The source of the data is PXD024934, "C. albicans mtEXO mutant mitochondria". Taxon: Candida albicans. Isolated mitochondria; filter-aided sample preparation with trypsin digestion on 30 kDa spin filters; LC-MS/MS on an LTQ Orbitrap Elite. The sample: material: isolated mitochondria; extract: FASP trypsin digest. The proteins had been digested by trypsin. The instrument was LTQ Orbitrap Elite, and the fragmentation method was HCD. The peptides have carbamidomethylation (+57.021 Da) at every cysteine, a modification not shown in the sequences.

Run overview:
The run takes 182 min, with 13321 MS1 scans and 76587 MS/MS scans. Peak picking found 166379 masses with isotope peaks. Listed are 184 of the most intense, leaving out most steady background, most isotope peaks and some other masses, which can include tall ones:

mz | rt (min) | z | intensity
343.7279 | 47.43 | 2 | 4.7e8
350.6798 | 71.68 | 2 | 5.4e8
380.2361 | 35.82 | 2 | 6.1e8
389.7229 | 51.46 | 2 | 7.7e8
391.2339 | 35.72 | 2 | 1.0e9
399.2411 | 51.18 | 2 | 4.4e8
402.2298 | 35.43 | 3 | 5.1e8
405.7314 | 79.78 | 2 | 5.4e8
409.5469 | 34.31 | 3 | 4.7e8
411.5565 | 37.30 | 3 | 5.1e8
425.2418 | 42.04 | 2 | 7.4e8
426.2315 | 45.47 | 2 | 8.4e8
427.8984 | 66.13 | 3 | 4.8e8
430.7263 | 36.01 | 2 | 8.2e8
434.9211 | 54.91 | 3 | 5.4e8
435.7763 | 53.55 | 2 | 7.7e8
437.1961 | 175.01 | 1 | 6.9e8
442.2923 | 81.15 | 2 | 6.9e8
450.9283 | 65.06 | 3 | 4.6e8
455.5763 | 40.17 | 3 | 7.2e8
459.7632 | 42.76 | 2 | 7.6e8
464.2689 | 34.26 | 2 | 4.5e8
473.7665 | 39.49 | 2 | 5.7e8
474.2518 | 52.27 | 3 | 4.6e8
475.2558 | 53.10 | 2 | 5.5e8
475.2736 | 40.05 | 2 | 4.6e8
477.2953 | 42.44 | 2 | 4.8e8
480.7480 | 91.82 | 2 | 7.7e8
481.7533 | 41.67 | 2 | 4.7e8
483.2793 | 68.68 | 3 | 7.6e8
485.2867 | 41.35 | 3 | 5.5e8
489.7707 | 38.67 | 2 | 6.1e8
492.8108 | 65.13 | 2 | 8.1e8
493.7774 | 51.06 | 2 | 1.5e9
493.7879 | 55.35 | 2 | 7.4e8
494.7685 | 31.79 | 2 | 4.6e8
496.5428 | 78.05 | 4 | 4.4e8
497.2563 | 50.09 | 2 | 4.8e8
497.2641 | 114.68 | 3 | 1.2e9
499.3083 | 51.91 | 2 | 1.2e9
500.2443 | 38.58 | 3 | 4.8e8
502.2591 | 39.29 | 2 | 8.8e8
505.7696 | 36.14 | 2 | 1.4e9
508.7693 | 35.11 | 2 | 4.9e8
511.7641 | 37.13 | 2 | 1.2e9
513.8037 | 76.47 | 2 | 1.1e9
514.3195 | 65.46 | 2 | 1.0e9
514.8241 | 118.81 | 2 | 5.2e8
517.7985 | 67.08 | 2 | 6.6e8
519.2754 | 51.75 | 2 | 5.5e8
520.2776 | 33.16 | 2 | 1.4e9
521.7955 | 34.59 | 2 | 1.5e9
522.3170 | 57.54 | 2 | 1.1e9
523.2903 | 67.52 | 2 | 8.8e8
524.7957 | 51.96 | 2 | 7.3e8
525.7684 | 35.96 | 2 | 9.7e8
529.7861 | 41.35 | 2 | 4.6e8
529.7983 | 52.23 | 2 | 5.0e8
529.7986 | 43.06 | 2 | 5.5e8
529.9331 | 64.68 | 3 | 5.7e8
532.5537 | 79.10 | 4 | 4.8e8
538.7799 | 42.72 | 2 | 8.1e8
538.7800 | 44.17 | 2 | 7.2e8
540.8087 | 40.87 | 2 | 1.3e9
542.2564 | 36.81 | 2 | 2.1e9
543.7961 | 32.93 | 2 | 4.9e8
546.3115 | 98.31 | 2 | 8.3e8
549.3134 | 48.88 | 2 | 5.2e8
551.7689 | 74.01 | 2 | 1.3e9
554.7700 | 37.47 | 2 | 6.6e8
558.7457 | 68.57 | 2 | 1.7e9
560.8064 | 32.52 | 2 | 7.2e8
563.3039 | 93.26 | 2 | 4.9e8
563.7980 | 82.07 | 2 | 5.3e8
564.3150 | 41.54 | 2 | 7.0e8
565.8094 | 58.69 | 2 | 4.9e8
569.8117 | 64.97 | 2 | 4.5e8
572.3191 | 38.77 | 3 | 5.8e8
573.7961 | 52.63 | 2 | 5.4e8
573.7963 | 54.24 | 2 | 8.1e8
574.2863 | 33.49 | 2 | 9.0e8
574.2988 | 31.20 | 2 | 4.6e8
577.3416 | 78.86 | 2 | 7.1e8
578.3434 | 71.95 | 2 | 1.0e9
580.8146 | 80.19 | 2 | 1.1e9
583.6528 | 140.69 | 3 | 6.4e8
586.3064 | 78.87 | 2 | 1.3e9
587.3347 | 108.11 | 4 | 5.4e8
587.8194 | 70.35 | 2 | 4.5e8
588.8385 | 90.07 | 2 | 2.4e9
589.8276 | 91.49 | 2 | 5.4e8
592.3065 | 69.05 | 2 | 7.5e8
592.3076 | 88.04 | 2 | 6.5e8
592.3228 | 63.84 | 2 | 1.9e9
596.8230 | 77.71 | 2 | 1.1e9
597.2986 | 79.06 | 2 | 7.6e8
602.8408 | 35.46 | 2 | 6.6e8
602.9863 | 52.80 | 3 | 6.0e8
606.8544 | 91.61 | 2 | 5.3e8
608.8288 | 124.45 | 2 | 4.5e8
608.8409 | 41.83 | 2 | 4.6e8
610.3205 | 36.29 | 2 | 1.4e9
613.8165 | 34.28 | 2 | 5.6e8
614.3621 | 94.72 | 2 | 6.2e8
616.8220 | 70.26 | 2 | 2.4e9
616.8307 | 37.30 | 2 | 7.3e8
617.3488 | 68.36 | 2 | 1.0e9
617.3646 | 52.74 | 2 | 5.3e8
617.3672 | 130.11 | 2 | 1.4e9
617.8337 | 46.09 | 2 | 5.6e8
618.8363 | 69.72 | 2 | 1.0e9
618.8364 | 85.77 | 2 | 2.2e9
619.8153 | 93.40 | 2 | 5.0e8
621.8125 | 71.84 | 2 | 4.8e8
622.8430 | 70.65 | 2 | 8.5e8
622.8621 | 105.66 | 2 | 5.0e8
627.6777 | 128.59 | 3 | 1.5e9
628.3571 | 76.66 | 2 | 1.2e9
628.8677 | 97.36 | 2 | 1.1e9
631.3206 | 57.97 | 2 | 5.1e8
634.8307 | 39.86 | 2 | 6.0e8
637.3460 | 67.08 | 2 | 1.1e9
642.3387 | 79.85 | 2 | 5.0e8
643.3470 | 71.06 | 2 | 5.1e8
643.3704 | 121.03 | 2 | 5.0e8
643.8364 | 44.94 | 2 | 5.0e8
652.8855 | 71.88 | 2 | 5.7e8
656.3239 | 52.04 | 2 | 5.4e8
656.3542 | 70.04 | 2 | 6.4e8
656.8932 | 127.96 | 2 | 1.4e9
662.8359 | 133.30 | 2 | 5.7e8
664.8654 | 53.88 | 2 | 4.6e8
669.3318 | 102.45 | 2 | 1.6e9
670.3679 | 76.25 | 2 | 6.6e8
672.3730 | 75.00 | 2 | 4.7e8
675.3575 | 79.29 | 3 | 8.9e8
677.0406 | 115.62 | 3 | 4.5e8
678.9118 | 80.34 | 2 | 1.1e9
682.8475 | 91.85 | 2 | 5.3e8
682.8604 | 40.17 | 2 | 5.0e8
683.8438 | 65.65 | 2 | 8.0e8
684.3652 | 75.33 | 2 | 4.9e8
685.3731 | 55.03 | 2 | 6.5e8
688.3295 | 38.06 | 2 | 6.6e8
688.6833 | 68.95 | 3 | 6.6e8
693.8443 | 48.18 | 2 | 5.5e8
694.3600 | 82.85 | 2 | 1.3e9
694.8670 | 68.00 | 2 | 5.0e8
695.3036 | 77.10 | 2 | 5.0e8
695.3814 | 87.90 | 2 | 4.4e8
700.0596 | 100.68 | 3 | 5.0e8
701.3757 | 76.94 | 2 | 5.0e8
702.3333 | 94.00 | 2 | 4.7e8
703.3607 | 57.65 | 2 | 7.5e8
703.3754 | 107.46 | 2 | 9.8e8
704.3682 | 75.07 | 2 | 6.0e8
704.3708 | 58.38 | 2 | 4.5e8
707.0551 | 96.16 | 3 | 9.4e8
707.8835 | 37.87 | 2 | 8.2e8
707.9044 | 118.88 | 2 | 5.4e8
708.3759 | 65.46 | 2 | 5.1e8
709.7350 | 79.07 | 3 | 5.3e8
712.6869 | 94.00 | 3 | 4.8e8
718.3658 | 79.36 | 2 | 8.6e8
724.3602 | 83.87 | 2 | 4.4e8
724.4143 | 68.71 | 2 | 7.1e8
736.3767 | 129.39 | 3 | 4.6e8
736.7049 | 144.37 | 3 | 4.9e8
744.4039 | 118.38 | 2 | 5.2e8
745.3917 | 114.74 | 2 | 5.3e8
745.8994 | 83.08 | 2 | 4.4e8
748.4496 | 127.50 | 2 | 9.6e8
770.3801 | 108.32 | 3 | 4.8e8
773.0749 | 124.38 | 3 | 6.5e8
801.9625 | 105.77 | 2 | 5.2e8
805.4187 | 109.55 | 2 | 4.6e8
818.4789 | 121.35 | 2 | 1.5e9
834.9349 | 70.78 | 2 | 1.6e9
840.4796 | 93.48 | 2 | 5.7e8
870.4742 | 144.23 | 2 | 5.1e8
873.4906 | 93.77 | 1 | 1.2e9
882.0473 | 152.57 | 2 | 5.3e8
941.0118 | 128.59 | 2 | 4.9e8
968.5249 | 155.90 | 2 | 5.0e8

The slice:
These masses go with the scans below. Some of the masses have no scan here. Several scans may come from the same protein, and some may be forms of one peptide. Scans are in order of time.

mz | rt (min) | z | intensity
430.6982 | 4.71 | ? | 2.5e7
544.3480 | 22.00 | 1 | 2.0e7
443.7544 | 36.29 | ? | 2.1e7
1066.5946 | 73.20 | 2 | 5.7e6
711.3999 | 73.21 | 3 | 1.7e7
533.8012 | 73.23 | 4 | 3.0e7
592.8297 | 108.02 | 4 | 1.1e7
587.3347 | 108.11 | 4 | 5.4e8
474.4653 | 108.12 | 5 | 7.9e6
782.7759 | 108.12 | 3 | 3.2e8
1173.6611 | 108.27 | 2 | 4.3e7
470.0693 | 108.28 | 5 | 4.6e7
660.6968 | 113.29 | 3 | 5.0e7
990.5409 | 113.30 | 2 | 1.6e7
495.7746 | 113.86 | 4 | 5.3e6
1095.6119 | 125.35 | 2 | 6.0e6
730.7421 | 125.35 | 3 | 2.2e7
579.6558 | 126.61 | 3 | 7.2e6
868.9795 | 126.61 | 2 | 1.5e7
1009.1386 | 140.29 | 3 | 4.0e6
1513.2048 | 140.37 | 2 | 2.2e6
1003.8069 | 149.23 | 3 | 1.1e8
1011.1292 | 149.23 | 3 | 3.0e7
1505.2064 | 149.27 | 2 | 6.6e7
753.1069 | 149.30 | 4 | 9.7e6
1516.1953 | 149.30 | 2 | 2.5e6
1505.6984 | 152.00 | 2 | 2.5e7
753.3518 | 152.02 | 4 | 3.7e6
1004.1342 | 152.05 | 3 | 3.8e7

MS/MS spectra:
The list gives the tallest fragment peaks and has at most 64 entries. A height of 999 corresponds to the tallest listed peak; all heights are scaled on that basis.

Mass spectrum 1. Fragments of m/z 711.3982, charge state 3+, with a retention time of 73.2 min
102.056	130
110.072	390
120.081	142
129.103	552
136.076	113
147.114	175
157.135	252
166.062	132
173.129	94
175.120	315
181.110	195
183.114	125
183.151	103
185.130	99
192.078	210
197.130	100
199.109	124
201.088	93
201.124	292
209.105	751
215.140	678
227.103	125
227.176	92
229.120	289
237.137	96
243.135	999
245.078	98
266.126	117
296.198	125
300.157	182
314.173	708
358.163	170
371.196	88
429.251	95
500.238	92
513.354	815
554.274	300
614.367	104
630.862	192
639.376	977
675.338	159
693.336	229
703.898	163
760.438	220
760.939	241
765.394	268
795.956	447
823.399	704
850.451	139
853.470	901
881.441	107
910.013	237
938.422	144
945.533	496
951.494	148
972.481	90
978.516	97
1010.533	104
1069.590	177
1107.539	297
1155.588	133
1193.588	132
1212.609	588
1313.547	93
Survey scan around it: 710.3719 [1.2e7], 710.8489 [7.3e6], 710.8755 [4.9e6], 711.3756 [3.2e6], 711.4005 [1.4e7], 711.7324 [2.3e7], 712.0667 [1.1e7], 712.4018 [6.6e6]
Annotated peaks: 102.056 (E immonium), 157.135 (internal AI-CO), 175.120 (y1), 185.130 (internal AI), 199.109 (internal PT), 201.088 (internal EA), 201.124 (internal ID-CO), 215.140 (a2), 227.103 (internal EP), 229.120 (internal ID), 243.135 (b2), 300.157 (internal AID), 314.173 (b3), 371.196 (internal AIDA), 513.354 (y4), 630.862 (y11-NH3^2), 639.376 (y11^2), 703.898 (y12^2), 760.438 (y13^2), 760.939 (y13^2 iso1), 795.956 (y14^2), 853.470 (y15^2), 910.013 (y16^2), 945.533 (y17^2)
Sequences that fit:
1. LEAIDAIEPPTRPTDKPLR	0.99
Protein: Elongation factor 1-alpha 1 (TEF1, P0CY35)

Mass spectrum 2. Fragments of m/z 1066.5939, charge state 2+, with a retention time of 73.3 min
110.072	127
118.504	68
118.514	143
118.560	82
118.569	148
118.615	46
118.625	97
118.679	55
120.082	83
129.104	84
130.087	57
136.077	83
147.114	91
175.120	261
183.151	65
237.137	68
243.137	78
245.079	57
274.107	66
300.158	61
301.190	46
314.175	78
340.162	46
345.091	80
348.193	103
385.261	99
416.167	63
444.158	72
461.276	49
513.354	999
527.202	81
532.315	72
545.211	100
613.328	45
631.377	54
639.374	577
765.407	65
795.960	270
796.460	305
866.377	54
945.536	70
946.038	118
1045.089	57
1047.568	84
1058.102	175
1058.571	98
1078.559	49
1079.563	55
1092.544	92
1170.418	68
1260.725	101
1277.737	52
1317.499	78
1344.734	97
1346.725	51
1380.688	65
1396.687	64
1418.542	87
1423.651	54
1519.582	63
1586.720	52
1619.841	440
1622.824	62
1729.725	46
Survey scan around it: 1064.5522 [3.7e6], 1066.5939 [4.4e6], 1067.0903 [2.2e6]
The same neutral mass as scan 1, at another charge and at about the same time. Shared peaks include scan 1's b2, b3, y1, y4, y11^2, y14^2 and y17^2.
Annotated peaks: 175.120 (y1), 243.137 (b2), 300.158 (internal AID), 314.175 (b3), 385.261 (y3), 513.354 (y4), 613.328 (b6), 639.374 (y11^2), 795.960 (y14^2), 796.460 (y14^2 iso1), 945.536 (y17^2), 946.038 (y17^2 iso1), 1058.102 (p-NH3^2), 1260.725 (y11-NH3), 1277.737 (y11), 1619.841 (b15)
Sequences that fit:
1. LEAIDAIEPPTRPTDKPLR	0.90
Protein: Elongation factor 1-alpha 1 (TEF1, P0CY35)

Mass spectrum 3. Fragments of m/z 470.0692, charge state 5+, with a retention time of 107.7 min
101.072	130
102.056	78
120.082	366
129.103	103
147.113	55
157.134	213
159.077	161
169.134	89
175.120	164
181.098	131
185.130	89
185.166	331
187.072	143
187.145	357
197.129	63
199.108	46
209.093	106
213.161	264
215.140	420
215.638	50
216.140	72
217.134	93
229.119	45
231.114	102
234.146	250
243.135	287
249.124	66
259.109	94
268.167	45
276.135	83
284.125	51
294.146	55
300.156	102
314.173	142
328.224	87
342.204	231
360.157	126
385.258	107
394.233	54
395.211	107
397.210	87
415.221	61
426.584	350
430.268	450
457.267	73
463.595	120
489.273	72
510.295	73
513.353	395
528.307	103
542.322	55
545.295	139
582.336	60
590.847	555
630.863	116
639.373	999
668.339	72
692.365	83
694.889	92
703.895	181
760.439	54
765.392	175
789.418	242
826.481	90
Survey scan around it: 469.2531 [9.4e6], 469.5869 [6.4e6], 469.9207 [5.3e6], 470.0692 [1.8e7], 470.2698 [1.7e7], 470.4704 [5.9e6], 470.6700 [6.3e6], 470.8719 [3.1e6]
Against scan 2, this peptide measures about 214.14 Da heavier. Recurring here: that scan's y1, y3, y4 and y11^2. Moved by the same mass: scan 2's b2 to 457.267 (b4 here), b3 to 528.307 (b5 here).
Annotated peaks: 102.056 (E immonium), 157.134 (internal AI-CO), 159.077 (internal DA-CO), 175.120 (y1), 181.098 (internal PT-H2O), 185.130 (internal AI), 187.072 (internal DA), 187.145 (a2), 197.129 (b2-H2O), 199.108 (internal PT), 215.140 (b2), 229.119 (internal ID), 243.135 (internal LE), 300.156 (internal AID), 314.173 (internal LEA), 328.224 (b3), 385.258 (y3), 394.233 (y10^3), 426.584 (y11^3), 457.267 (b4), 510.295 (b5-H2O), 513.353 (y4), 528.307 (b5), 542.322 (y9^2), 582.336 (y10-NH3^2), 590.847 (y10^2), 630.863 (y11-NH3^2), 639.373 (y11^2), 668.339 (internal PTRPTD), 694.889 (y12-H2O^2), 703.895 (y12^2), 760.439 (y13^2), 826.481 (y7)
Sequences that fit:
1. TLLEAIDAIEPPTRPTDKPLR	0.99
Protein: Elongation factor 1-alpha 1 (TEF1, P0CY35)
Another precursor seems to contribute: VIEFQPFDPVSK, 3+, precursor 469.25. Ions: 147.113 (y1), 213.161 (b2), 234.146 (y2), 342.204 (b3), 430.268 (y4), 489.273 (b4), 545.295 (y5), 692.365 (y6), 789.418 (y7)

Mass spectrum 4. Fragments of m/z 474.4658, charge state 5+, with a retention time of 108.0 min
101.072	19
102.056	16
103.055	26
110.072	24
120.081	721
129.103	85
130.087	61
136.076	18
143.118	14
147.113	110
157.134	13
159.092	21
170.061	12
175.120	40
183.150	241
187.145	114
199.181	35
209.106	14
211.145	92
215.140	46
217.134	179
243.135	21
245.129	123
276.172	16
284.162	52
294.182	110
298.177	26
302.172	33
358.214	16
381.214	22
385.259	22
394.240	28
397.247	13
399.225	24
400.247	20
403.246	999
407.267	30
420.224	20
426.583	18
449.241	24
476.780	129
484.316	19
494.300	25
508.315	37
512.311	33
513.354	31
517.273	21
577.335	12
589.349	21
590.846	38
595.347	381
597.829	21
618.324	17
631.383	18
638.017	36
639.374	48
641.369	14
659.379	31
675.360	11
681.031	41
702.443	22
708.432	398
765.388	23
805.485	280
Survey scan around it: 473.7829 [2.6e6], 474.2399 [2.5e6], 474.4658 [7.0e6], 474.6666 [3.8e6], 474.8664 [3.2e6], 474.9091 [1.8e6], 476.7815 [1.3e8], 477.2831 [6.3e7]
Annotated peaks: 102.056 (E immonium), 175.120 (y1), 187.145 (a2), 215.140 (b2), 385.259 (y3), 426.583 (y11^3), 513.354 (y4), 590.846 (y10^2), 639.374 (y11^2), 681.031 (y18^3)
Sequences that fit:
1. TLLEAIDAIEPPTRPTDKPLR with a sodium ion in place of a proton (+21.982 Da); the site is not settled	0.40
Protein: Elongation factor 1-alpha 1 (TEF1, P0CY35), if the peptide is right

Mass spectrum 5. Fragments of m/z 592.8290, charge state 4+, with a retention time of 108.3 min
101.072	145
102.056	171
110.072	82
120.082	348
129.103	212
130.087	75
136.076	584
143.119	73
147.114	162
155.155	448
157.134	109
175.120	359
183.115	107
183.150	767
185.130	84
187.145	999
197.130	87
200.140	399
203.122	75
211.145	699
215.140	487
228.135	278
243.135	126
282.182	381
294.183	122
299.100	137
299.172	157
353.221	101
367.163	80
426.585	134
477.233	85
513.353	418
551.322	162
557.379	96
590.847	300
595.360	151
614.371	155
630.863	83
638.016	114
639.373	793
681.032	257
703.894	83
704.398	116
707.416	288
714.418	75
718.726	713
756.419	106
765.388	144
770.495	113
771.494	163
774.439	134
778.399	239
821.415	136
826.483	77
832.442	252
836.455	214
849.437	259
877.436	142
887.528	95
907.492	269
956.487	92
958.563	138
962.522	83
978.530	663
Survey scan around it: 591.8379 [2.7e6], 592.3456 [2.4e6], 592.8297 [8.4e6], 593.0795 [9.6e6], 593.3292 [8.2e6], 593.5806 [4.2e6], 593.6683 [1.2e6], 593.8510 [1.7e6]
Relative to scan 3, the neutral mass is about 21.98 Da heavier. Recurring here: that scan's b2, y1, y4, y7, y10^2, y11^2, y11^3 and y12^2.
Annotated peaks: 102.056 (E immonium), 175.120 (y1), 187.145 (a2), 197.130 (b2-H2O), 215.140 (b2), 426.585 (y11^3), 513.353 (y4), 590.847 (y10^2), 630.863 (y11-NH3^2), 639.373 (y11^2), 681.032 (y18^3), 703.894 (y12^2), 704.398 (y12^2 iso1), 718.726 (y19^3), 756.419 (y20^3), 778.399 (b7), 826.483 (y7), 849.437 (b8), 962.522 (b9)
Sequences that fit:
1. TLLEAIDAIEPPTRPTDKPLR + a sodium ion in place of a proton (+21.982 Da) (site open)	0.90
Protein: Elongation factor 1-alpha 1 (TEF1, P0CY35)

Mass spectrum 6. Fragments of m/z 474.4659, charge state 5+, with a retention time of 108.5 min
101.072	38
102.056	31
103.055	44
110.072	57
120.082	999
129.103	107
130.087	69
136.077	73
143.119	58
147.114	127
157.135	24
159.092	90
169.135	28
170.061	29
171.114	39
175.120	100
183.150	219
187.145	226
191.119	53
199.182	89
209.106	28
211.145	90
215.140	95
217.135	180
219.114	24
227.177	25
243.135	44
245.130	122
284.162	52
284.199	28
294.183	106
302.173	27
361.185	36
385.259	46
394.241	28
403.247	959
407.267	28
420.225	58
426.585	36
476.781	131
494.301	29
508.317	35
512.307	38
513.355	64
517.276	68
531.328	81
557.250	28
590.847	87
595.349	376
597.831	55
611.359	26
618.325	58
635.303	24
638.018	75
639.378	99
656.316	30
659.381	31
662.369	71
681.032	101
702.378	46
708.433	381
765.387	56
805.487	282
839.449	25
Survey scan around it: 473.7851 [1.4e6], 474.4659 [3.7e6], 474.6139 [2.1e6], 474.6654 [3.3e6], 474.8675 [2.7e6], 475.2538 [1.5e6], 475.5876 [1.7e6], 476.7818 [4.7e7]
Annotated peaks: 102.056 (E immonium), 175.120 (y1), 187.145 (a2), 215.140 (b2), 385.259 (y3), 426.585 (y11^3), 513.355 (y4), 590.847 (y10^2), 611.359 (y5-NH3), 639.378 (y11^2), 681.032 (y18^3)
Sequences that fit:
1. TLLEAIDAIEPPTRPTDKPLR with a sodium ion in place of a proton (+21.982 Da); the site is not settled	0.40
Protein: Elongation factor 1-alpha 1 (TEF1, P0CY35), if the peptide is right

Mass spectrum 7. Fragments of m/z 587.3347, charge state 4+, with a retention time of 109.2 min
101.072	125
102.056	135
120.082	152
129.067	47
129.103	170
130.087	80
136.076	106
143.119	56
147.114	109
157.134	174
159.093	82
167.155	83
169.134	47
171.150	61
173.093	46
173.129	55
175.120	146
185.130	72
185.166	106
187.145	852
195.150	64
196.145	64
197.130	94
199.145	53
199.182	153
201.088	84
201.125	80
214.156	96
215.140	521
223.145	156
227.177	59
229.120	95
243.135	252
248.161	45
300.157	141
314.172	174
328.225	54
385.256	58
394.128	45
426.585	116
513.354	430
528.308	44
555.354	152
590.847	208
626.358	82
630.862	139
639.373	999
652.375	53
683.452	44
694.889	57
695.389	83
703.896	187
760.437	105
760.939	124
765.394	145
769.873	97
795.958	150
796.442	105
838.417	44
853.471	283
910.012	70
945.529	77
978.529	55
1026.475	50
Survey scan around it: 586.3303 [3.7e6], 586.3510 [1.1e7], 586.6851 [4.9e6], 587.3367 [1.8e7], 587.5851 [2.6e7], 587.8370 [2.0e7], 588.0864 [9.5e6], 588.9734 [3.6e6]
Same neutral mass as scan 3, at another charge, but 2 min later. Shared peaks include scan 3's y1, y3, y4, y10^2, y11^2, y11^3, y12^2 and y13^2.
Annotated peaks: 102.056 (E immonium), 157.134 (internal AI-CO), 173.093 (internal EA-CO), 175.120 (y1), 185.130 (internal AI), 187.145 (a2), 197.130 (b2-H2O), 199.182 (internal LL-CO), 201.088 (internal EA), 201.125 (internal ID-CO), 215.140 (b2), 227.177 (internal LL), 229.120 (internal ID), 243.135 (internal LE), 300.157 (internal AID), 314.172 (internal LEA), 328.225 (b3), 385.256 (y3), 426.585 (y11^3), 513.354 (y4), 528.308 (b5), 590.847 (y10^2), 630.862 (y11-NH3^2), 639.373 (y11^2), 694.889 (y12-H2O^2), 695.389 (y12-H2O^2 iso1), 703.896 (y12^2), 760.437 (y13^2), 760.939 (y13^2 iso1), 795.958 (y14^2), 853.471 (y15^2), 910.012 (y16^2), 945.529 (y17^2)
Sequences that fit:
1. TLLEAIDAIEPPTRPTDKPLR	0.99
Protein: Elongation factor 1-alpha 1 (TEF1, P0CY35)

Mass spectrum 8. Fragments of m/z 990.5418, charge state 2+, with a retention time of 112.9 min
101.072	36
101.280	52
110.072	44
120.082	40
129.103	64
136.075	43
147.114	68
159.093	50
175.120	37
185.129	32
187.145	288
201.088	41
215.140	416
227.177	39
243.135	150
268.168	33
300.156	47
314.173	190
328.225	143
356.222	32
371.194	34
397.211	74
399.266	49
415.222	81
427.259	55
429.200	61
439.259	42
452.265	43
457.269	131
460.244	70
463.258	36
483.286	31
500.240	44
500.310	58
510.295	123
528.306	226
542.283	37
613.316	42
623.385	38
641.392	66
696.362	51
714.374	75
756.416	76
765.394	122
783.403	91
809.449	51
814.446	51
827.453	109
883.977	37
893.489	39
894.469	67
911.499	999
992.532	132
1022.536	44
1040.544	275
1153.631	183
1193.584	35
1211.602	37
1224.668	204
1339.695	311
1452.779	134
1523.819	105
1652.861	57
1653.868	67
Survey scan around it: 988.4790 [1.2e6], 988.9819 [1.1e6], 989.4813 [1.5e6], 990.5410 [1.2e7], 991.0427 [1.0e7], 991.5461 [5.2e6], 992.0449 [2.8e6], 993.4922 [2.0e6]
Relative to scan 3, the neutral mass is about 366.24 Da lighter. The peaks in common include that scan's b2, b3, b4 and b5. Moved by the same mass: that scan's y4 to 147.114 (y1 here), y7 to 460.244 (y4 here).
Annotated peaks: 129.103 (y1-H2O), 147.114 (y1), 185.129 (internal AI), 187.145 (a2), 201.088 (internal EA), 215.140 (b2), 227.177 (internal LL), 243.135 (internal LE), 300.156 (internal AID), 314.173 (internal LEA), 328.225 (b3), 356.222 (internal LLE), 371.194 (internal AIDA), 427.259 (internal LLEA), 429.200 (internal EAID), 439.259 (b4-H2O), 452.265 (internal PPTR), 457.269 (b4), 460.244 (y4), 500.310 (a5), 510.295 (b5-H2O), 528.306 (b5), 623.385 (b6-H2O), 641.392 (b6), 756.416 (b7), 809.449 (b15^2), 814.446 (y7), 827.453 (b8), 893.489 (y8-H2O), 894.469 (y8-NH3), 911.499 (y8), 1022.536 (y9-H2O), 1040.544 (y9), 1153.631 (y10), 1224.668 (y11), 1339.695 (y12), 1452.779 (y13), 1523.819 (y14), 1652.861 (y15), 1653.868 (y15 iso1)
Sequences that fit:
1. TLLEAIDAIEPPTRPTDK	0.99
Protein: Elongation factor 1-alpha 1 (TEF1, P0CY35)

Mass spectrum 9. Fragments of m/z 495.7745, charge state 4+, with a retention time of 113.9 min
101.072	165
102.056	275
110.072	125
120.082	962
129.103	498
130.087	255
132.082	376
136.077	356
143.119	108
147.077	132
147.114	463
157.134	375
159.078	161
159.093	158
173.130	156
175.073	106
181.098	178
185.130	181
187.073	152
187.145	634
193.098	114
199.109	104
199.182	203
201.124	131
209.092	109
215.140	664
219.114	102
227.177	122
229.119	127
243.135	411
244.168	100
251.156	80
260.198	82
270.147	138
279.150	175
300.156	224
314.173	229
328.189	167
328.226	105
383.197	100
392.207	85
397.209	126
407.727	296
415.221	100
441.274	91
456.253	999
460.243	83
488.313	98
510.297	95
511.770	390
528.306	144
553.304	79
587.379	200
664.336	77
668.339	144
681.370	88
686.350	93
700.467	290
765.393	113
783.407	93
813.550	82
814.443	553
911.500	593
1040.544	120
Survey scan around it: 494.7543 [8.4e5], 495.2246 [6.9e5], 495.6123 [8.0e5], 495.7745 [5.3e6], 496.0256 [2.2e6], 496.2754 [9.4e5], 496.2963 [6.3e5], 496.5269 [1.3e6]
Same neutral mass as scan 8, at another charge. Recurring here: that scan's b2, b3, b5, y1, y4, y7, y8 and y9.
Annotated peaks: 102.056 (E immonium), 129.103 (y1-H2O), 130.087 (y1-NH3), 147.114 (y1), 187.145 (a2), 215.140 (b2), 300.156 (internal AID), 314.173 (internal LEA), 328.226 (b3), 407.727 (y7^2), 456.253 (y8^2), 460.243 (y4), 510.297 (b5-H2O), 511.770 (y9-H2O^2), 528.306 (b5), 668.339 (internal PTRPTD), 814.443 (y7), 911.500 (y8), 1040.544 (y9)
Sequences that fit:
1. TLLEAIDAIEPPTRPTDK	0.90
Protein: Elongation factor 1-alpha 1 (TEF1, P0CY35)

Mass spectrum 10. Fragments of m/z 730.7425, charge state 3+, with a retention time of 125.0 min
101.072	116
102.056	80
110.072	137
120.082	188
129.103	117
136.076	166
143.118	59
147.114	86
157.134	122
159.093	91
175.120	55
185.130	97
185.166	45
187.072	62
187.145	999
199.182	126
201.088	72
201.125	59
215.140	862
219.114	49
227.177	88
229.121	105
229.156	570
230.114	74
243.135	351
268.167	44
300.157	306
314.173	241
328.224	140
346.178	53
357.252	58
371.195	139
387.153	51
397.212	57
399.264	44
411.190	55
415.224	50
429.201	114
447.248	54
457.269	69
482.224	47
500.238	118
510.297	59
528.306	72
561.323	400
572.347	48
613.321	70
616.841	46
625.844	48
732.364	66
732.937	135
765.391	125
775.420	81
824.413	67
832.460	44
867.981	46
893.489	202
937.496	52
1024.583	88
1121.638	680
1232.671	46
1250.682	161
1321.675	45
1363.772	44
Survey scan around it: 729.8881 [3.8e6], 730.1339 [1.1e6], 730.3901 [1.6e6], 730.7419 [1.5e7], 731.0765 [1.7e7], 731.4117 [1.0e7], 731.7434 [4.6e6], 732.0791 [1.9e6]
Against scan 3, this peptide measures about 156.10 Da lighter. The peaks in common include that scan's b2, b3, b4 and b5. Shifted by that mass, divided by the ion's charge: scan 3's y3 to 229.156 (y2 here), y4 to 357.252 (y3 here), y11^2 to 561.323 (y10^2 here), y12^2 to 625.844 (y11^2 here).
Annotated peaks: 102.056 (E immonium), 157.134 (internal AI-CO), 185.130 (internal AI), 187.072 (internal DA), 187.145 (a2), 199.182 (internal LL-CO), 201.088 (internal EA), 201.125 (internal ID-CO), 215.140 (b2), 227.177 (internal LL), 229.121 (internal ID), 229.156 (y2), 243.135 (internal LE), 300.157 (internal AID), 314.173 (internal LEA), 328.224 (b3), 357.252 (y3), 371.195 (internal AIDA), 429.201 (internal EAID), 457.269 (b4), 510.297 (b5-H2O), 528.306 (b5), 561.323 (y10^2), 616.841 (y11-H2O^2), 625.844 (y11^2), 775.420 (y14^2), 1024.583 (y9), 1121.638 (y10), 1232.671 (y11-H2O), 1250.682 (y11), 1363.772 (y12)
Sequences that fit:
1. TLLEAIDAIEPPTRPTDKPL	0.99
Protein: Elongation factor 1-alpha 1 (TEF1, P0CY35)

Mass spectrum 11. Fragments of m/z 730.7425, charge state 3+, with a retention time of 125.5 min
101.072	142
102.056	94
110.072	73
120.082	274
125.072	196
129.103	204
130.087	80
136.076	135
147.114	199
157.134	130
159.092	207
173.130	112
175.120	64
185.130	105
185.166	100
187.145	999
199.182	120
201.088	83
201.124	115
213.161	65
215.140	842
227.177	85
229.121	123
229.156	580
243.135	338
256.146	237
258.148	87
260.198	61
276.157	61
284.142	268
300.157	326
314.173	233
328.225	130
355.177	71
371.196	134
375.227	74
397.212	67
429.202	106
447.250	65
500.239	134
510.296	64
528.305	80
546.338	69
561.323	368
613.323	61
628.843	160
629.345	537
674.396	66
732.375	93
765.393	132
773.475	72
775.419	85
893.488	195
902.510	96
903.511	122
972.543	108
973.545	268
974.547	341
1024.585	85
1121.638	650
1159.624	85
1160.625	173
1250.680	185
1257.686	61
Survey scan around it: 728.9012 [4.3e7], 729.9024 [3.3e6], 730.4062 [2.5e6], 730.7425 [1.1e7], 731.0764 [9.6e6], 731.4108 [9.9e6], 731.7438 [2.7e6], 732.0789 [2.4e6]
Same precursor as scan 10. Shared peaks include that scan's b3, b5, y2, y9, y10, y10^2, y11 and y14^2.
Annotated peaks: 102.056 (E immonium), 187.145 (a2), 215.140 (b2), 229.156 (y2), 300.157 (internal AID), 314.173 (internal LEA), 328.225 (b3), 371.196 (internal AIDA), 429.202 (internal EAID), 510.296 (b5-H2O), 528.305 (b5), 561.323 (y10^2), 775.419 (y14^2), 1024.585 (y9), 1121.638 (y10), 1250.680 (y11)
Sequences that fit:
1. TLLEAIDAIEPPTRPTDKPL	0.90
Protein: Elongation factor 1-alpha 1 (TEF1, P0CY35)

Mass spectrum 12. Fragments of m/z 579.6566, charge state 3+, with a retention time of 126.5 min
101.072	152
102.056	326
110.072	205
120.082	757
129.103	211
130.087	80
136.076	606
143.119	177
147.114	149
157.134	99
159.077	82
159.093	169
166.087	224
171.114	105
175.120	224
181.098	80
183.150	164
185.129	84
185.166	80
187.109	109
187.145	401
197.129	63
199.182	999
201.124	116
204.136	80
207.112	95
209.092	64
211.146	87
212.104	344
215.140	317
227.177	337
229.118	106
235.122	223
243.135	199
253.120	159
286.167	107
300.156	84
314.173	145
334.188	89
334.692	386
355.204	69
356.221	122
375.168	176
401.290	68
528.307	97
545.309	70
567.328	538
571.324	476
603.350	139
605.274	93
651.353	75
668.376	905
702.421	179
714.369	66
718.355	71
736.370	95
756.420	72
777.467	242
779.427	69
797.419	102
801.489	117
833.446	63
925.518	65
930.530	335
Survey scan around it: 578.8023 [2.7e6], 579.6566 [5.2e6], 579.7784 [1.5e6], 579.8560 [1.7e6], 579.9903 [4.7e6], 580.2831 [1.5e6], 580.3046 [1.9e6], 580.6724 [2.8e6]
Relative to scan 9, this peptide measures about 243.12 Da lighter. The peaks in common include that scan's b2 and b5. Shifted by that mass, divided by the ion's charge: scan 9's y7 to 571.324 (y5 here), y7^2 to 286.167 (y5^2 here), y8 to 668.376 (y6 here), y8^2 to 334.692 (y6^2 here), y9 to 797.419 (y7 here).
Annotated peaks: 102.056 (y1-H2O), 187.145 (a2), 197.129 (b2-H2O), 215.140 (b2), 286.167 (y5^2), 300.156 (internal AID), 314.173 (internal LEA), 334.692 (y6^2), 356.221 (internal LLE), 528.307 (b5), 571.324 (y5), 651.353 (y6-NH3), 668.376 (y6), 756.420 (b7), 797.419 (y7)
Sequences that fit:
1. TLLEAIDAIEPPTRPT	0.90
Protein: Elongation factor 1-alpha 1 (TEF1, P0CY35)

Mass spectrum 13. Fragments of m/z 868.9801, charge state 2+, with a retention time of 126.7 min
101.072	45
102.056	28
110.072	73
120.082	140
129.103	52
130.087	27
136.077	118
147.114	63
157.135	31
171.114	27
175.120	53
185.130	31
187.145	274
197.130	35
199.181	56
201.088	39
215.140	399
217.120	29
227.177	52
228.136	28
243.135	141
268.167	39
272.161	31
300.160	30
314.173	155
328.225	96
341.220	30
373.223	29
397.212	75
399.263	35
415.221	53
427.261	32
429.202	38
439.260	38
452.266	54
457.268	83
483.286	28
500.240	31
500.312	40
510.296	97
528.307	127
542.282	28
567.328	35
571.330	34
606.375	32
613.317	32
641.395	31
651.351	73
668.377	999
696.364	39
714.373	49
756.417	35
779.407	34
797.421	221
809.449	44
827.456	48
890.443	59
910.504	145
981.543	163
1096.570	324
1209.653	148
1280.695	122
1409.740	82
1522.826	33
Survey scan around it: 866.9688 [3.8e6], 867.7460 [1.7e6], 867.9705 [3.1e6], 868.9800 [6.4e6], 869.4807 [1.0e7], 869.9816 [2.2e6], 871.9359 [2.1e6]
The same neutral mass as scan 12, at another charge and at about the same time. Recurring here: that scan's b2, b5, b7, y5, y6 and y7.
Annotated peaks: 102.056 (y1-H2O), 157.135 (internal AI-CO), 185.130 (internal AI), 187.145 (a2), 197.130 (b2-H2O), 199.181 (internal LL-CO), 201.088 (internal EA), 215.140 (b2), 217.120 (y2), 227.177 (internal LL), 243.135 (internal LE), 300.160 (internal AID), 314.173 (internal LEA), 328.225 (b3), 373.223 (y3), 429.202 (internal EAID), 439.260 (b4-H2O), 452.266 (internal PPTR), 457.268 (b4), 500.312 (a5), 510.296 (b5-H2O), 528.307 (b5), 571.330 (y5), 641.395 (b6), 651.351 (y6-NH3), 668.377 (y6), 696.364 (y13-H2O^2), 756.417 (b7), 779.407 (y7-H2O), 797.421 (y7), 809.449 (b15^2), 827.456 (b8), 910.504 (y8), 981.543 (y9), 1096.570 (y10), 1209.653 (y11), 1280.695 (y12), 1409.740 (y13), 1522.826 (y14)
Sequences that fit:
1. TLLEAIDAIEPPTRPT	0.99
Protein: Elongation factor 1-alpha 1 (TEF1, P0CY35)

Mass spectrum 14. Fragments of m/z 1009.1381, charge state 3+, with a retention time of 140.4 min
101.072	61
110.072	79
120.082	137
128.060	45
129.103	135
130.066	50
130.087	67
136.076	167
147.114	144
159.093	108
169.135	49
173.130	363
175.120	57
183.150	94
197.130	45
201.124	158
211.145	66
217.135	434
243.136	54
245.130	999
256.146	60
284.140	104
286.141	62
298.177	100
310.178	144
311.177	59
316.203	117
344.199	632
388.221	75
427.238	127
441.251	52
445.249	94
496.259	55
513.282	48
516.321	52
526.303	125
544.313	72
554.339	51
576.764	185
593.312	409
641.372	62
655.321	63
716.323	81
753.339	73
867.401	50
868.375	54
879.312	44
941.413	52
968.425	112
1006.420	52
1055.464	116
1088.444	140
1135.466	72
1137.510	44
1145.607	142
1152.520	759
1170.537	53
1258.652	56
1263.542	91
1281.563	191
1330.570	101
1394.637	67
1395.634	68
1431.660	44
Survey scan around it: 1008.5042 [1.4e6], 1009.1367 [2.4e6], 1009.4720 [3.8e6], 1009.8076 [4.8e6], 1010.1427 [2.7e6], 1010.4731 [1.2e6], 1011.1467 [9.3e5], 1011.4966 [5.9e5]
Annotated peaks: 120.082 (F immonium), 129.103 (y1-H2O), 130.087 (y1-NH3), 136.076 (Y immonium), 147.114 (y1), 159.093 (W immonium), 169.135 (internal VP-CO), 173.130 (a2), 183.150 (internal PI-CO), 197.130 (internal VP), 201.124 (b2), 211.145 (internal PI), 217.135 (internal PF-CO), 243.136 (internal IE), 245.130 (internal PF), 256.146 (internal PW-CO), 284.140 (internal PW), 286.141 (internal PST), 298.177 (b3), 310.178 (y2), 344.199 (internal VPF), 427.238 (b4-H2O), 441.251 (internal PFVP), 445.249 (b4), 496.259 (y3), 516.321 (a5), 526.303 (b5-H2O), 544.313 (b5), 554.339 (internal PFVPI), 576.764 (y9^2), 593.312 (y4), 641.372 (b6), 655.321 (internal PISGWN), 753.339 (y5), 968.425 (y7), 1055.464 (y8), 1152.520 (y9), 1263.542 (y10-H2O), 1281.563 (y10), 1394.637 (y11), 1395.634 (y11 iso1)
Sequences that fit:
1. TVPFVPISGWNGDNM[+15.9949]IEPSTNCPWYK	0.95
Protein: Elongation factor 1-alpha 1 (TEF1, P0CY35)

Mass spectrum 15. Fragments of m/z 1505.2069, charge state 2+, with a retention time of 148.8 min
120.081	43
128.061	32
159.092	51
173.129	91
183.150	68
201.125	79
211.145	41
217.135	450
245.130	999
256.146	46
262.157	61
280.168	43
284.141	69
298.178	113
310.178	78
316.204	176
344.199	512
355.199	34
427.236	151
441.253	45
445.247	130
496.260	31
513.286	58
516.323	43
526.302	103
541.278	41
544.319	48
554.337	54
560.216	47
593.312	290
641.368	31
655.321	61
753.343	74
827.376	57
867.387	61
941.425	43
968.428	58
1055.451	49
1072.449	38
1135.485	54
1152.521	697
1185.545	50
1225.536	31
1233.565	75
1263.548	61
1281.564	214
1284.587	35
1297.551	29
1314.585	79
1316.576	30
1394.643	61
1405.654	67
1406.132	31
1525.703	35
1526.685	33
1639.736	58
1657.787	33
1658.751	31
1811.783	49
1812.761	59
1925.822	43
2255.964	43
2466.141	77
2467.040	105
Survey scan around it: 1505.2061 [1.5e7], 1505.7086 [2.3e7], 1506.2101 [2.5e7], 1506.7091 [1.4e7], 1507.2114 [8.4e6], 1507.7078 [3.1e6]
Relative to scan 14, the neutral mass is about 15.99 Da lighter. Recurring here: scan 14's y2, y3, y4, y5, y7, y9, y10 and y11.
Annotated peaks: 120.081 (F immonium), 159.092 (W immonium), 173.129 (a2), 183.150 (internal PI-CO), 201.125 (b2), 211.145 (internal PI), 217.135 (internal PF-CO), 245.130 (internal PF), 256.146 (internal PW-CO), 280.168 (b3-H2O), 284.141 (internal PW), 298.178 (b3), 310.178 (y2), 344.199 (internal VPF), 355.199 (internal PISG), 427.236 (b4-H2O), 441.253 (internal PFVP), 445.247 (b4), 496.260 (y3), 516.323 (a5), 526.302 (b5-H2O), 541.278 (internal PISGW), 544.319 (b5), 554.337 (internal PFVPI), 560.216 (internal PSTNC), 593.312 (y4), 641.368 (b6), 655.321 (internal PISGWN), 753.343 (y5), 867.387 (y6), 968.428 (y7), 1135.485 (y9-NH3), 1152.521 (y9), 1263.548 (y10-H2O), 1281.564 (y10), 1394.643 (y11), 1525.703 (y12), 1639.736 (y13), 1811.783 (y15), 1925.822 (y16), 2255.964 (y19)
Sequences that fit:
1. TVPFVPISGWNGDNMIEPSTNCPWYK	0.99
Protein: Elongation factor 1-alpha 1 (TEF1, P0CY35)

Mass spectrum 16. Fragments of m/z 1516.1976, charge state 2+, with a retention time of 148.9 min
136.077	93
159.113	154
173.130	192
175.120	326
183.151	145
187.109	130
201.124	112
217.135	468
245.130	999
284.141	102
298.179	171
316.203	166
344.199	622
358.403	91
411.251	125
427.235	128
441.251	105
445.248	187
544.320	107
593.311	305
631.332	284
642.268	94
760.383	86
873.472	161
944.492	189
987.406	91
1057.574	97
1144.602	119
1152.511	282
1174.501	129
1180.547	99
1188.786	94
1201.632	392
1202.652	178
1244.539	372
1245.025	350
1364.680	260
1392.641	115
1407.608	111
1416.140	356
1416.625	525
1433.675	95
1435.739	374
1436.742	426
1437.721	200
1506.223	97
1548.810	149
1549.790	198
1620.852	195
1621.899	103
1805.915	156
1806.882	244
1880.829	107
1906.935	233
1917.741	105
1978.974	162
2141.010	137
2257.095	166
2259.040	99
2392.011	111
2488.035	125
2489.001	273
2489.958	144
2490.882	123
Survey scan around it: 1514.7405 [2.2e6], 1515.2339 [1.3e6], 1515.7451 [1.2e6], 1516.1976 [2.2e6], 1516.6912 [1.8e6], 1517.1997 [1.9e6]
Annotated peaks: 136.077 (Y immonium), 173.130 (a2), 201.124 (b2), 298.179 (b3), 344.199 (internal VPF), 427.235 (b4-H2O), 441.251 (internal PFVP), 445.248 (b4), 544.320 (b5), 593.311 (y4), 1152.511 (y9), 1244.539 (y21^2), 1407.608 (y24-NH3^2), 1416.140 (y24^2), 1416.625 (y11), 2488.035 (y21)
Sequences that fit:
1. TVPFVPISGWNGDNMIEPSTNCPWYK + a sodium ion in place of a proton (+21.982 Da) (site open)	0.40
Protein: Elongation factor 1-alpha 1 (TEF1, P0CY35), if the peptide is right

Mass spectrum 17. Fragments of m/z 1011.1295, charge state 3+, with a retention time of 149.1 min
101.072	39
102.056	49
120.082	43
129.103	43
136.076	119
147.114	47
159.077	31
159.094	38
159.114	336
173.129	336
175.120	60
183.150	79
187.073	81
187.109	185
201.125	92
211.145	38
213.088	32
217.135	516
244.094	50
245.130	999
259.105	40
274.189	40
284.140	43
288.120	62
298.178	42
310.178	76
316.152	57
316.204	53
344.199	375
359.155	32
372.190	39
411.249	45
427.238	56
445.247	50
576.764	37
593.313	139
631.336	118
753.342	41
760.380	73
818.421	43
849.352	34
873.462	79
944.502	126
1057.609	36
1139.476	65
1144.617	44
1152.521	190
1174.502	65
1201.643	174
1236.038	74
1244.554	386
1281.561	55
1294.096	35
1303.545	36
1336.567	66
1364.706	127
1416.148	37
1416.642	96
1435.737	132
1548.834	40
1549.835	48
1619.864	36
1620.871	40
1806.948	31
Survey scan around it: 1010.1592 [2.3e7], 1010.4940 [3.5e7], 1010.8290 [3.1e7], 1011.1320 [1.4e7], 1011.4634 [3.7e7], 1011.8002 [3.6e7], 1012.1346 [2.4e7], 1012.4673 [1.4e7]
Annotated peaks: 120.082 (F immonium), 129.103 (y1-H2O), 136.076 (Y immonium), 147.114 (y1), 159.094 (W immonium), 173.129 (a2), 201.125 (b2), 298.178 (b3), 310.178 (y2), 344.199 (internal VPF), 427.238 (b4-H2O), 445.247 (b4), 576.764 (y9^2), 593.313 (y4), 753.342 (y5), 1139.476 (y19^2), 1152.521 (y9), 1236.038 (y21-NH3^2), 1244.554 (y21^2), 1303.545 (y10), 1416.148 (y24^2), 1416.642 (y11)
Sequences that fit:
1. TVPFVPISGWNGDNMIEPSTNCPWYK and a sodium ion in place of a proton (+21.982 Da), position not fixed by the fragments	0.40
Protein: Elongation factor 1-alpha 1 (TEF1, P0CY35), if the peptide is right

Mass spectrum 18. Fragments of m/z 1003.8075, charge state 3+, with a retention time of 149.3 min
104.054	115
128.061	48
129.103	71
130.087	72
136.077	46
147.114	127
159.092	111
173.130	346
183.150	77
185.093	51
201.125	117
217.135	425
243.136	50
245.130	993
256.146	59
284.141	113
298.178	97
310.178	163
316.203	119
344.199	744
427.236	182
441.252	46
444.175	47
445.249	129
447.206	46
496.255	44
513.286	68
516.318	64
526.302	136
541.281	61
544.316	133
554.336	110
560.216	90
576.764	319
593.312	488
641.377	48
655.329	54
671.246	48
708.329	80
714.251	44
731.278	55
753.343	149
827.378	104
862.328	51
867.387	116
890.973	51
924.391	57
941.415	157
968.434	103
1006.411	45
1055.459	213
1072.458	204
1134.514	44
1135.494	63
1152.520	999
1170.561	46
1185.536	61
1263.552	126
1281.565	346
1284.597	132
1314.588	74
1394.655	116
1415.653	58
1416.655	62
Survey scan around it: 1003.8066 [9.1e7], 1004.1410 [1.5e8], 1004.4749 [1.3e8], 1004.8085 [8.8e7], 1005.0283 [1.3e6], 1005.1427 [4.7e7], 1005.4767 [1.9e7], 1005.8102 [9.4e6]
The same neutral mass as scan 15, at another charge. The peaks in common include that scan's y3, y4, y5, y6, y7, y9, y10 and y11.
Annotated peaks: 104.054 (M immonium), 129.103 (y1-H2O), 130.087 (y1-NH3), 136.077 (Y immonium), 147.114 (y1), 159.092 (W immonium), 173.130 (a2), 185.093 (internal PS), 201.125 (b2), 217.135 (internal PF-CO), 243.136 (internal IE), 245.130 (internal PF), 256.146 (internal PW-CO), 284.141 (internal PW), 298.178 (b3), 310.178 (y2), 344.199 (internal VPF), 427.236 (b4-H2O), 441.252 (internal PFVP), 444.175 (internal CPW), 445.249 (b4), 447.206 (internal PWY), 496.255 (y3), 516.318 (a5), 526.302 (b5-H2O), 541.281 (internal PISGW), 544.316 (b5), 554.336 (internal PFVPI), 560.216 (internal PSTNC), 576.764 (y9^2), 593.312 (y4), 753.343 (y5), 867.387 (y6), 968.434 (y7), 1055.459 (y8), 1134.514 (y9-H2O), 1135.494 (y9-NH3), 1152.520 (y9), 1263.552 (y10-H2O), 1281.565 (y10), 1394.655 (y11)
Sequences that fit:
1. TVPFVPISGWNGDNMIEPSTNCPWYK	0.99
Protein: Elongation factor 1-alpha 1 (TEF1, P0CY35)

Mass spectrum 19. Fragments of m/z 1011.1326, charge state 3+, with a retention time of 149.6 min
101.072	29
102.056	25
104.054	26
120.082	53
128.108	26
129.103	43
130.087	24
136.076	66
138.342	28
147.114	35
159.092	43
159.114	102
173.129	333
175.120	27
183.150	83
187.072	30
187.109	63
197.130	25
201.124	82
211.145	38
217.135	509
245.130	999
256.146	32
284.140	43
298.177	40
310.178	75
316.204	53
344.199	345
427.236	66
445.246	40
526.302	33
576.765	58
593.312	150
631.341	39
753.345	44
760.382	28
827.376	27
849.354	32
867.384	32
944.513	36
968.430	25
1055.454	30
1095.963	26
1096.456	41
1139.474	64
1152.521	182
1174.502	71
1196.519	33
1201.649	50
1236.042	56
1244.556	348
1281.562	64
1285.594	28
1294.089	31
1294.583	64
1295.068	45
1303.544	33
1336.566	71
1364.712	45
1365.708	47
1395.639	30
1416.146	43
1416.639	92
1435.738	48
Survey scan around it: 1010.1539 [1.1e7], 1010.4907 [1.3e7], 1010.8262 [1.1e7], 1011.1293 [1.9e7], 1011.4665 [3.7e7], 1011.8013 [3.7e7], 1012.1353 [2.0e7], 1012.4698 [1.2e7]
Against scan 18, this peptide measures about 21.98 Da heavier. The peaks in common include that scan's y2, y4, y5, y6, y7, y8, y9 and y9^2. Moved by the same mass: that scan's y10 to 1303.544, y11 to 1416.639.
Annotated peaks: 104.054 (M immonium), 120.082 (F immonium), 129.103 (y1-H2O), 130.087 (y1-NH3), 136.076 (Y immonium), 147.114 (y1), 159.092 (W immonium), 173.129 (a2), 201.124 (b2), 298.177 (b3), 310.178 (y2), 344.199 (internal VPF), 427.236 (b4-H2O), 445.246 (b4), 526.302 (b5-H2O), 576.765 (y9^2), 593.312 (y4), 753.345 (y5), 867.384 (y6), 968.430 (y7), 1055.454 (y8), 1095.963 (y18^2), 1096.456 (y18^2 iso1), 1139.474 (y19^2), 1152.521 (y9), 1236.042 (y21-NH3^2), 1244.556 (y21^2), 1294.089 (y22^2), 1294.583 (y22^2 iso1), 1303.544 (y10), 1416.146 (y24^2), 1416.639 (y11)
Sequences that fit:
1. TVPFVPISGWNGDNMIEPSTNCPWYK with a sodium ion in place of a proton (+21.982 Da) (unlocalised)	0.90
Protein: Elongation factor 1-alpha 1 (TEF1, P0CY35)

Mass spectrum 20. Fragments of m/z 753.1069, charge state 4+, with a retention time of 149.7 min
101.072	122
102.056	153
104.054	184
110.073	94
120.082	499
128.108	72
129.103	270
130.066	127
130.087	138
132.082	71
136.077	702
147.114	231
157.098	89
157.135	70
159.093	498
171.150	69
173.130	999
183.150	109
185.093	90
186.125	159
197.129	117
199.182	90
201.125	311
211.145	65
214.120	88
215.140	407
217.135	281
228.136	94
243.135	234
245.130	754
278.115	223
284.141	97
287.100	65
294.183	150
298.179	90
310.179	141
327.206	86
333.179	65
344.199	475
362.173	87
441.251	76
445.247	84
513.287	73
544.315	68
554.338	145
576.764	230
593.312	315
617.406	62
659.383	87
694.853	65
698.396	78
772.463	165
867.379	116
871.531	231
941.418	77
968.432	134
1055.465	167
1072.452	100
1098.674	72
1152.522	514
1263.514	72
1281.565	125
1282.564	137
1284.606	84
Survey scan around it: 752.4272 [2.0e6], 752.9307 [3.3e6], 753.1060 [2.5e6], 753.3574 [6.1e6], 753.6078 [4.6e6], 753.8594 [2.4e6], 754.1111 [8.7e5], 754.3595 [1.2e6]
Same neutral mass as scan 15, at another charge. Recurring here: scan 15's b4, b5, y2, y4, y6, y7, y9 and y10.
Annotated peaks: 102.056 (E immonium), 104.054 (M immonium), 120.082 (F immonium), 129.103 (y1-H2O), 130.087 (y1-NH3), 136.077 (Y immonium), 147.114 (y1), 157.098 (internal PS-CO), 159.093 (W immonium), 173.130 (a2), 183.150 (internal PI-CO), 185.093 (internal PS), 197.129 (internal VP), 201.125 (b2), 211.145 (internal PI), 215.140 (internal IE-CO), 217.135 (internal PF-CO), 243.135 (internal IE), 245.130 (internal PF), 284.141 (internal PW), 287.100 (internal NGD), 298.179 (b3), 310.179 (y2), 344.199 (internal VPF), 441.251 (internal PFVP), 445.247 (b4), 544.315 (b5), 554.338 (internal PFVPI), 576.764 (y9^2), 593.312 (y4), 867.379 (y6), 968.432 (y7), 1055.465 (y8), 1152.522 (y9), 1281.565 (y10), 1282.564 (y10 iso1)
Sequences that fit:
1. TVPFVPISGWNGDNMIEPSTNCPWYK	0.90
Protein: Elongation factor 1-alpha 1 (TEF1, P0CY35)

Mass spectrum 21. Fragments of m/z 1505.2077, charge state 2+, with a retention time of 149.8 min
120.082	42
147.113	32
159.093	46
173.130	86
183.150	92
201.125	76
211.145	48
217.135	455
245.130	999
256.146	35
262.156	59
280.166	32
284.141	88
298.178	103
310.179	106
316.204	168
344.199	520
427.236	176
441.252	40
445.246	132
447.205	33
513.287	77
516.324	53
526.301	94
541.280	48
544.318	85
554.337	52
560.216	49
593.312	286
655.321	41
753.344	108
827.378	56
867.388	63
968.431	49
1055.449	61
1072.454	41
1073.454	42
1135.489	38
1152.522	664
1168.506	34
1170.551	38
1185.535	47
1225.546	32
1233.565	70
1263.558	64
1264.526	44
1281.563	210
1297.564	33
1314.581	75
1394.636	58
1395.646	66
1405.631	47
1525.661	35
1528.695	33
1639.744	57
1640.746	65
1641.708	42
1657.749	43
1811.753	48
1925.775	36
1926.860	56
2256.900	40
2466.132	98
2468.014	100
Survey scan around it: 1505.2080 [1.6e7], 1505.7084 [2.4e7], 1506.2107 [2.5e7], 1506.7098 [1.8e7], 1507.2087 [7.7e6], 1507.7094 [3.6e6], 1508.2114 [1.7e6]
Same neutral mass as scan 18, in a different charge state. Shared peaks include that scan's y4, y5, y6, y7, y8, y9, y10 and y11.
Annotated peaks: 120.082 (F immonium), 147.113 (y1), 159.093 (W immonium), 173.130 (a2), 183.150 (internal PI-CO), 201.125 (b2), 211.145 (internal PI), 217.135 (internal PF-CO), 245.130 (internal PF), 256.146 (internal PW-CO), 280.166 (b3-H2O), 284.141 (internal PW), 298.178 (b3), 310.179 (y2), 344.199 (internal VPF), 427.236 (b4-H2O), 441.252 (internal PFVP), 445.246 (b4), 447.205 (internal PWY), 516.324 (a5), 526.301 (b5-H2O), 541.280 (internal PISGW), 544.318 (b5), 554.337 (internal PFVPI), 560.216 (internal PSTNC), 593.312 (y4), 655.321 (internal PISGWN), 753.344 (y5), 867.388 (y6), 968.431 (y7), 1055.449 (y8), 1135.489 (y9-NH3), 1152.522 (y9), 1233.565 (y21^2), 1263.558 (y10-H2O), 1264.526 (y10-NH3), 1281.563 (y10), 1394.636 (y11), 1395.646 (y11 iso1), 1525.661 (y12), 1639.744 (y13), 1640.746 (y13 iso1), 1811.753 (y15), 2466.132 (y21)
Sequences that fit:
1. TVPFVPISGWNGDNMIEPSTNCPWYK	0.99
Protein: Elongation factor 1-alpha 1 (TEF1, P0CY35)

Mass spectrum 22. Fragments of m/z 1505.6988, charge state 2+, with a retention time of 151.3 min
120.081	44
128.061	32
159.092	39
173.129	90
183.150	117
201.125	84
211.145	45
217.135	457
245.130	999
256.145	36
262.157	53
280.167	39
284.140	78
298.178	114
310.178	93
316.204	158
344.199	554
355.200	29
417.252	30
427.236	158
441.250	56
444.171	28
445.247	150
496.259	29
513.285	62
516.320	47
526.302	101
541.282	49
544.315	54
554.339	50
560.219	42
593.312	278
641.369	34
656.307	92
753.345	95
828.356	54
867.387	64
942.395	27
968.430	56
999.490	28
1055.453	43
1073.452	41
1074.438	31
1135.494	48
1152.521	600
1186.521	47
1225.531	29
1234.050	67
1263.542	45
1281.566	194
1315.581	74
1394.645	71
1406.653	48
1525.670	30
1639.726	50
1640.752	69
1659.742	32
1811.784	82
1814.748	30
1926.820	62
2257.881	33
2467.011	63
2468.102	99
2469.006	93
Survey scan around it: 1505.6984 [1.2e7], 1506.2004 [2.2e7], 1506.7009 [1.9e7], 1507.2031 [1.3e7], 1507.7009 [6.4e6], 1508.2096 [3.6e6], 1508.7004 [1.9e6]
Compared with scan 21, the neutral mass is about 0.98 Da heavier. Shared peaks include that scan's y5, y6, y7, y9, y10, y11, y13 and y15. Moved by the same mass, divided by the ion's charge: scan 21's y21^2 to 1234.050.
Annotated peaks: 120.081 (F immonium), 159.092 (W immonium), 173.129 (a2), 183.150 (internal PI-CO), 201.125 (b2), 211.145 (internal PI), 217.135 (internal PF-CO), 245.130 (internal PF), 256.145 (internal PW-CO), 280.167 (b3-H2O), 284.140 (internal PW), 298.178 (b3), 310.178 (y2), 344.199 (internal VPF), 355.200 (internal PISG), 417.252 (a4), 427.236 (b4-H2O), 441.250 (internal PFVP), 444.171 (internal CPW), 445.247 (b4), 496.259 (y3), 516.320 (a5), 526.302 (b5-H2O), 541.282 (internal PISGW), 544.315 (b5), 554.339 (internal PFVPI), 560.219 (internal PSTNC), 593.312 (y4), 641.369 (b6), 656.307 (internal PISGWN[+0.9840]), 753.345 (y5), 867.387 (y6), 968.430 (y7), 1135.494 (y9-NH3), 1152.521 (y9), 1225.531 (y21-NH3^2), 1234.050 (y21^2), 1263.542 (y10-H2O), 1281.566 (y10), 1394.645 (y11), 1639.726 (y13), 1811.784 (y15), 1926.820 (y16)
Sequences that fit:
1. TVPFVPISGWN[+0.9840]GDNMIEPSTNCPWYK	0.98
Protein: Elongation factor 1-alpha 1 (TEF1, P0CY35)

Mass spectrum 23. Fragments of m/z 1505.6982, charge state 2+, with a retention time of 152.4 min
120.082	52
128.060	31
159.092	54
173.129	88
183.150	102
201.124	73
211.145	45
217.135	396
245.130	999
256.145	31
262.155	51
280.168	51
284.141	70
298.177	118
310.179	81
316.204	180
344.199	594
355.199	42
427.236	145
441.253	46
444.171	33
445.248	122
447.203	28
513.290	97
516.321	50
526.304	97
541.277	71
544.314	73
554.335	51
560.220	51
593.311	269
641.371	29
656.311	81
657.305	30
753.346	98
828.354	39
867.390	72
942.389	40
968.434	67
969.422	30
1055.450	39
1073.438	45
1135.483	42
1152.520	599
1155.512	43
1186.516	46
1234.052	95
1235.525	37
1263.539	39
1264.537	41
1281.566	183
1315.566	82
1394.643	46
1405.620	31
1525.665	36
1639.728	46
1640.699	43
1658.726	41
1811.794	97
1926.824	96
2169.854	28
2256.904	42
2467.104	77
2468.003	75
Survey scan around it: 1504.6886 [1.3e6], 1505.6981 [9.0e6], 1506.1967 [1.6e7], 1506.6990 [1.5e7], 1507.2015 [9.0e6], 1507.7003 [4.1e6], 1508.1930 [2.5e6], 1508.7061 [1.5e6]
Same precursor as scan 22. Recurring here: scan 22's y7, y9, y10, y11, y13, y15, y16 and y21^2.
Annotated peaks: 120.082 (F immonium), 159.092 (W immonium), 173.129 (a2), 183.150 (internal PI-CO), 201.124 (b2), 211.145 (internal PI), 217.135 (internal PF-CO), 245.130 (internal PF), 256.145 (internal PW-CO), 280.168 (b3-H2O), 284.141 (internal PW), 298.177 (b3), 310.179 (y2), 344.199 (internal VPF), 355.199 (internal PISG), 427.236 (b4-H2O), 441.253 (internal PFVP), 444.171 (internal CPW), 445.248 (b4), 447.203 (internal PWY), 516.321 (a5), 526.304 (b5-H2O), 541.277 (internal PISGW), 544.314 (b5), 554.335 (internal PFVPI), 560.220 (internal PSTNC), 593.311 (y4), 641.371 (b6), 656.311 (internal PISGWN[+0.9840]), 753.346 (y5), 867.390 (y6), 968.434 (y7), 1055.450 (y8), 1135.483 (y9-NH3), 1152.520 (y9), 1234.052 (y21^2), 1263.539 (y10-H2O), 1264.537 (y10-NH3), 1281.566 (y10), 1394.643 (y11), 1405.620 (y24^2), 1525.665 (y12), 1639.728 (y13), 1811.794 (y15), 1926.824 (y16), 2256.904 (y19), 2467.104 (y21)
Sequences that fit:
1. TVPFVPISGWN[+0.9840]GDNMIEPSTNCPWYK	0.95
Protein: Elongation factor 1-alpha 1 (TEF1, P0CY35)

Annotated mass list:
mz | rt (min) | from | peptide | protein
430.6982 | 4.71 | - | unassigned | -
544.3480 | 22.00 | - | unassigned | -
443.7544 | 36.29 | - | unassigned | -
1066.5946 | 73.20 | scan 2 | LEAIDAIEPPTRPTDKPLR | TEF1
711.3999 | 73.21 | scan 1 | LEAIDAIEPPTRPTDKPLR | TEF1
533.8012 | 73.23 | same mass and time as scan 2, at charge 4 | LEAIDAIEPPTRPTDKPLR | TEF1
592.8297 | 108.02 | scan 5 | TLLEAIDAIEPPTRPTDKPLR + a sodium ion in place of a proton (+21.982 Da) (site open) | TEF1
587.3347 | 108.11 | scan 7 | TLLEAIDAIEPPTRPTDKPLR | TEF1
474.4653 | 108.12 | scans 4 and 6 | TLLEAIDAIEPPTRPTDKPLR and a sodium ion in place of a proton (+21.982 Da), position not fixed by the fragments (only a guess) | TEF1, if the peptide is right
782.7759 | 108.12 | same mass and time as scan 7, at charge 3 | TLLEAIDAIEPPTRPTDKPLR | TEF1
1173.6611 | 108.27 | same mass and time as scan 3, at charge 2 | TLLEAIDAIEPPTRPTDKPLR | TEF1
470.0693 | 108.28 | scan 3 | TLLEAIDAIEPPTRPTDKPLR | TEF1
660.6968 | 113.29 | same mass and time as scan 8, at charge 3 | TLLEAIDAIEPPTRPTDK | TEF1
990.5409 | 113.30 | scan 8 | TLLEAIDAIEPPTRPTDK | TEF1
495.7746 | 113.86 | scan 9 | TLLEAIDAIEPPTRPTDK | TEF1
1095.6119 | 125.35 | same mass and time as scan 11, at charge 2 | TLLEAIDAIEPPTRPTDKPL | TEF1
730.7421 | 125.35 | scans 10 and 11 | TLLEAIDAIEPPTRPTDKPL | TEF1
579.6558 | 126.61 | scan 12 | TLLEAIDAIEPPTRPT | TEF1
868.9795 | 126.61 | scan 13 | TLLEAIDAIEPPTRPT | TEF1
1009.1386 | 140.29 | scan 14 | TVPFVPISGWNGDNM[+15.9949]IEPSTNCPWYK | TEF1
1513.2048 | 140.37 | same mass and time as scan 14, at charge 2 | TVPFVPISGWNGDNM[+15.9949]IEPSTNCPWYK | TEF1
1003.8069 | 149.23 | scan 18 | TVPFVPISGWNGDNMIEPSTNCPWYK | TEF1
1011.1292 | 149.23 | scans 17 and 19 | TVPFVPISGWNGDNMIEPSTNCPWYK and a sodium ion in place of a proton (+21.982 Da), position not fixed by the fragments | TEF1
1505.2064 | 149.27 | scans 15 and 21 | TVPFVPISGWNGDNMIEPSTNCPWYK | TEF1
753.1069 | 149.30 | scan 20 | TVPFVPISGWNGDNMIEPSTNCPWYK | TEF1
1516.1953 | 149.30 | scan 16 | TVPFVPISGWNGDNMIEPSTNCPWYK, carrying a sodium ion in place of a proton (+21.982 Da) at an undetermined site (only a guess) | TEF1, if the peptide is right
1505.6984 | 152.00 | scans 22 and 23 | TVPFVPISGWN[+0.9840]GDNMIEPSTNCPWYK | TEF1
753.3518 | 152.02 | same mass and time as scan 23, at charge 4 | TVPFVPISGWN[+0.9840]GDNMIEPSTNCPWYK | TEF1
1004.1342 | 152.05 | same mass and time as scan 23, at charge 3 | TVPFVPISGWN[+0.9840]GDNMIEPSTNCPWYK | TEF1

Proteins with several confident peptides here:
- Scans 1, 2, 3, 5, 7, 8, 9, 10, 11, 12, 13, 14, 15, 18, 19, 20, 21, 22 and 23: 6 peptides of Elongation factor 1-alpha 1 (TEF1, P0CY35). These scans cover residues 185-210 and 225-245 of its 458 residues. Scans 4, 6, 16 and 17 may belong here too.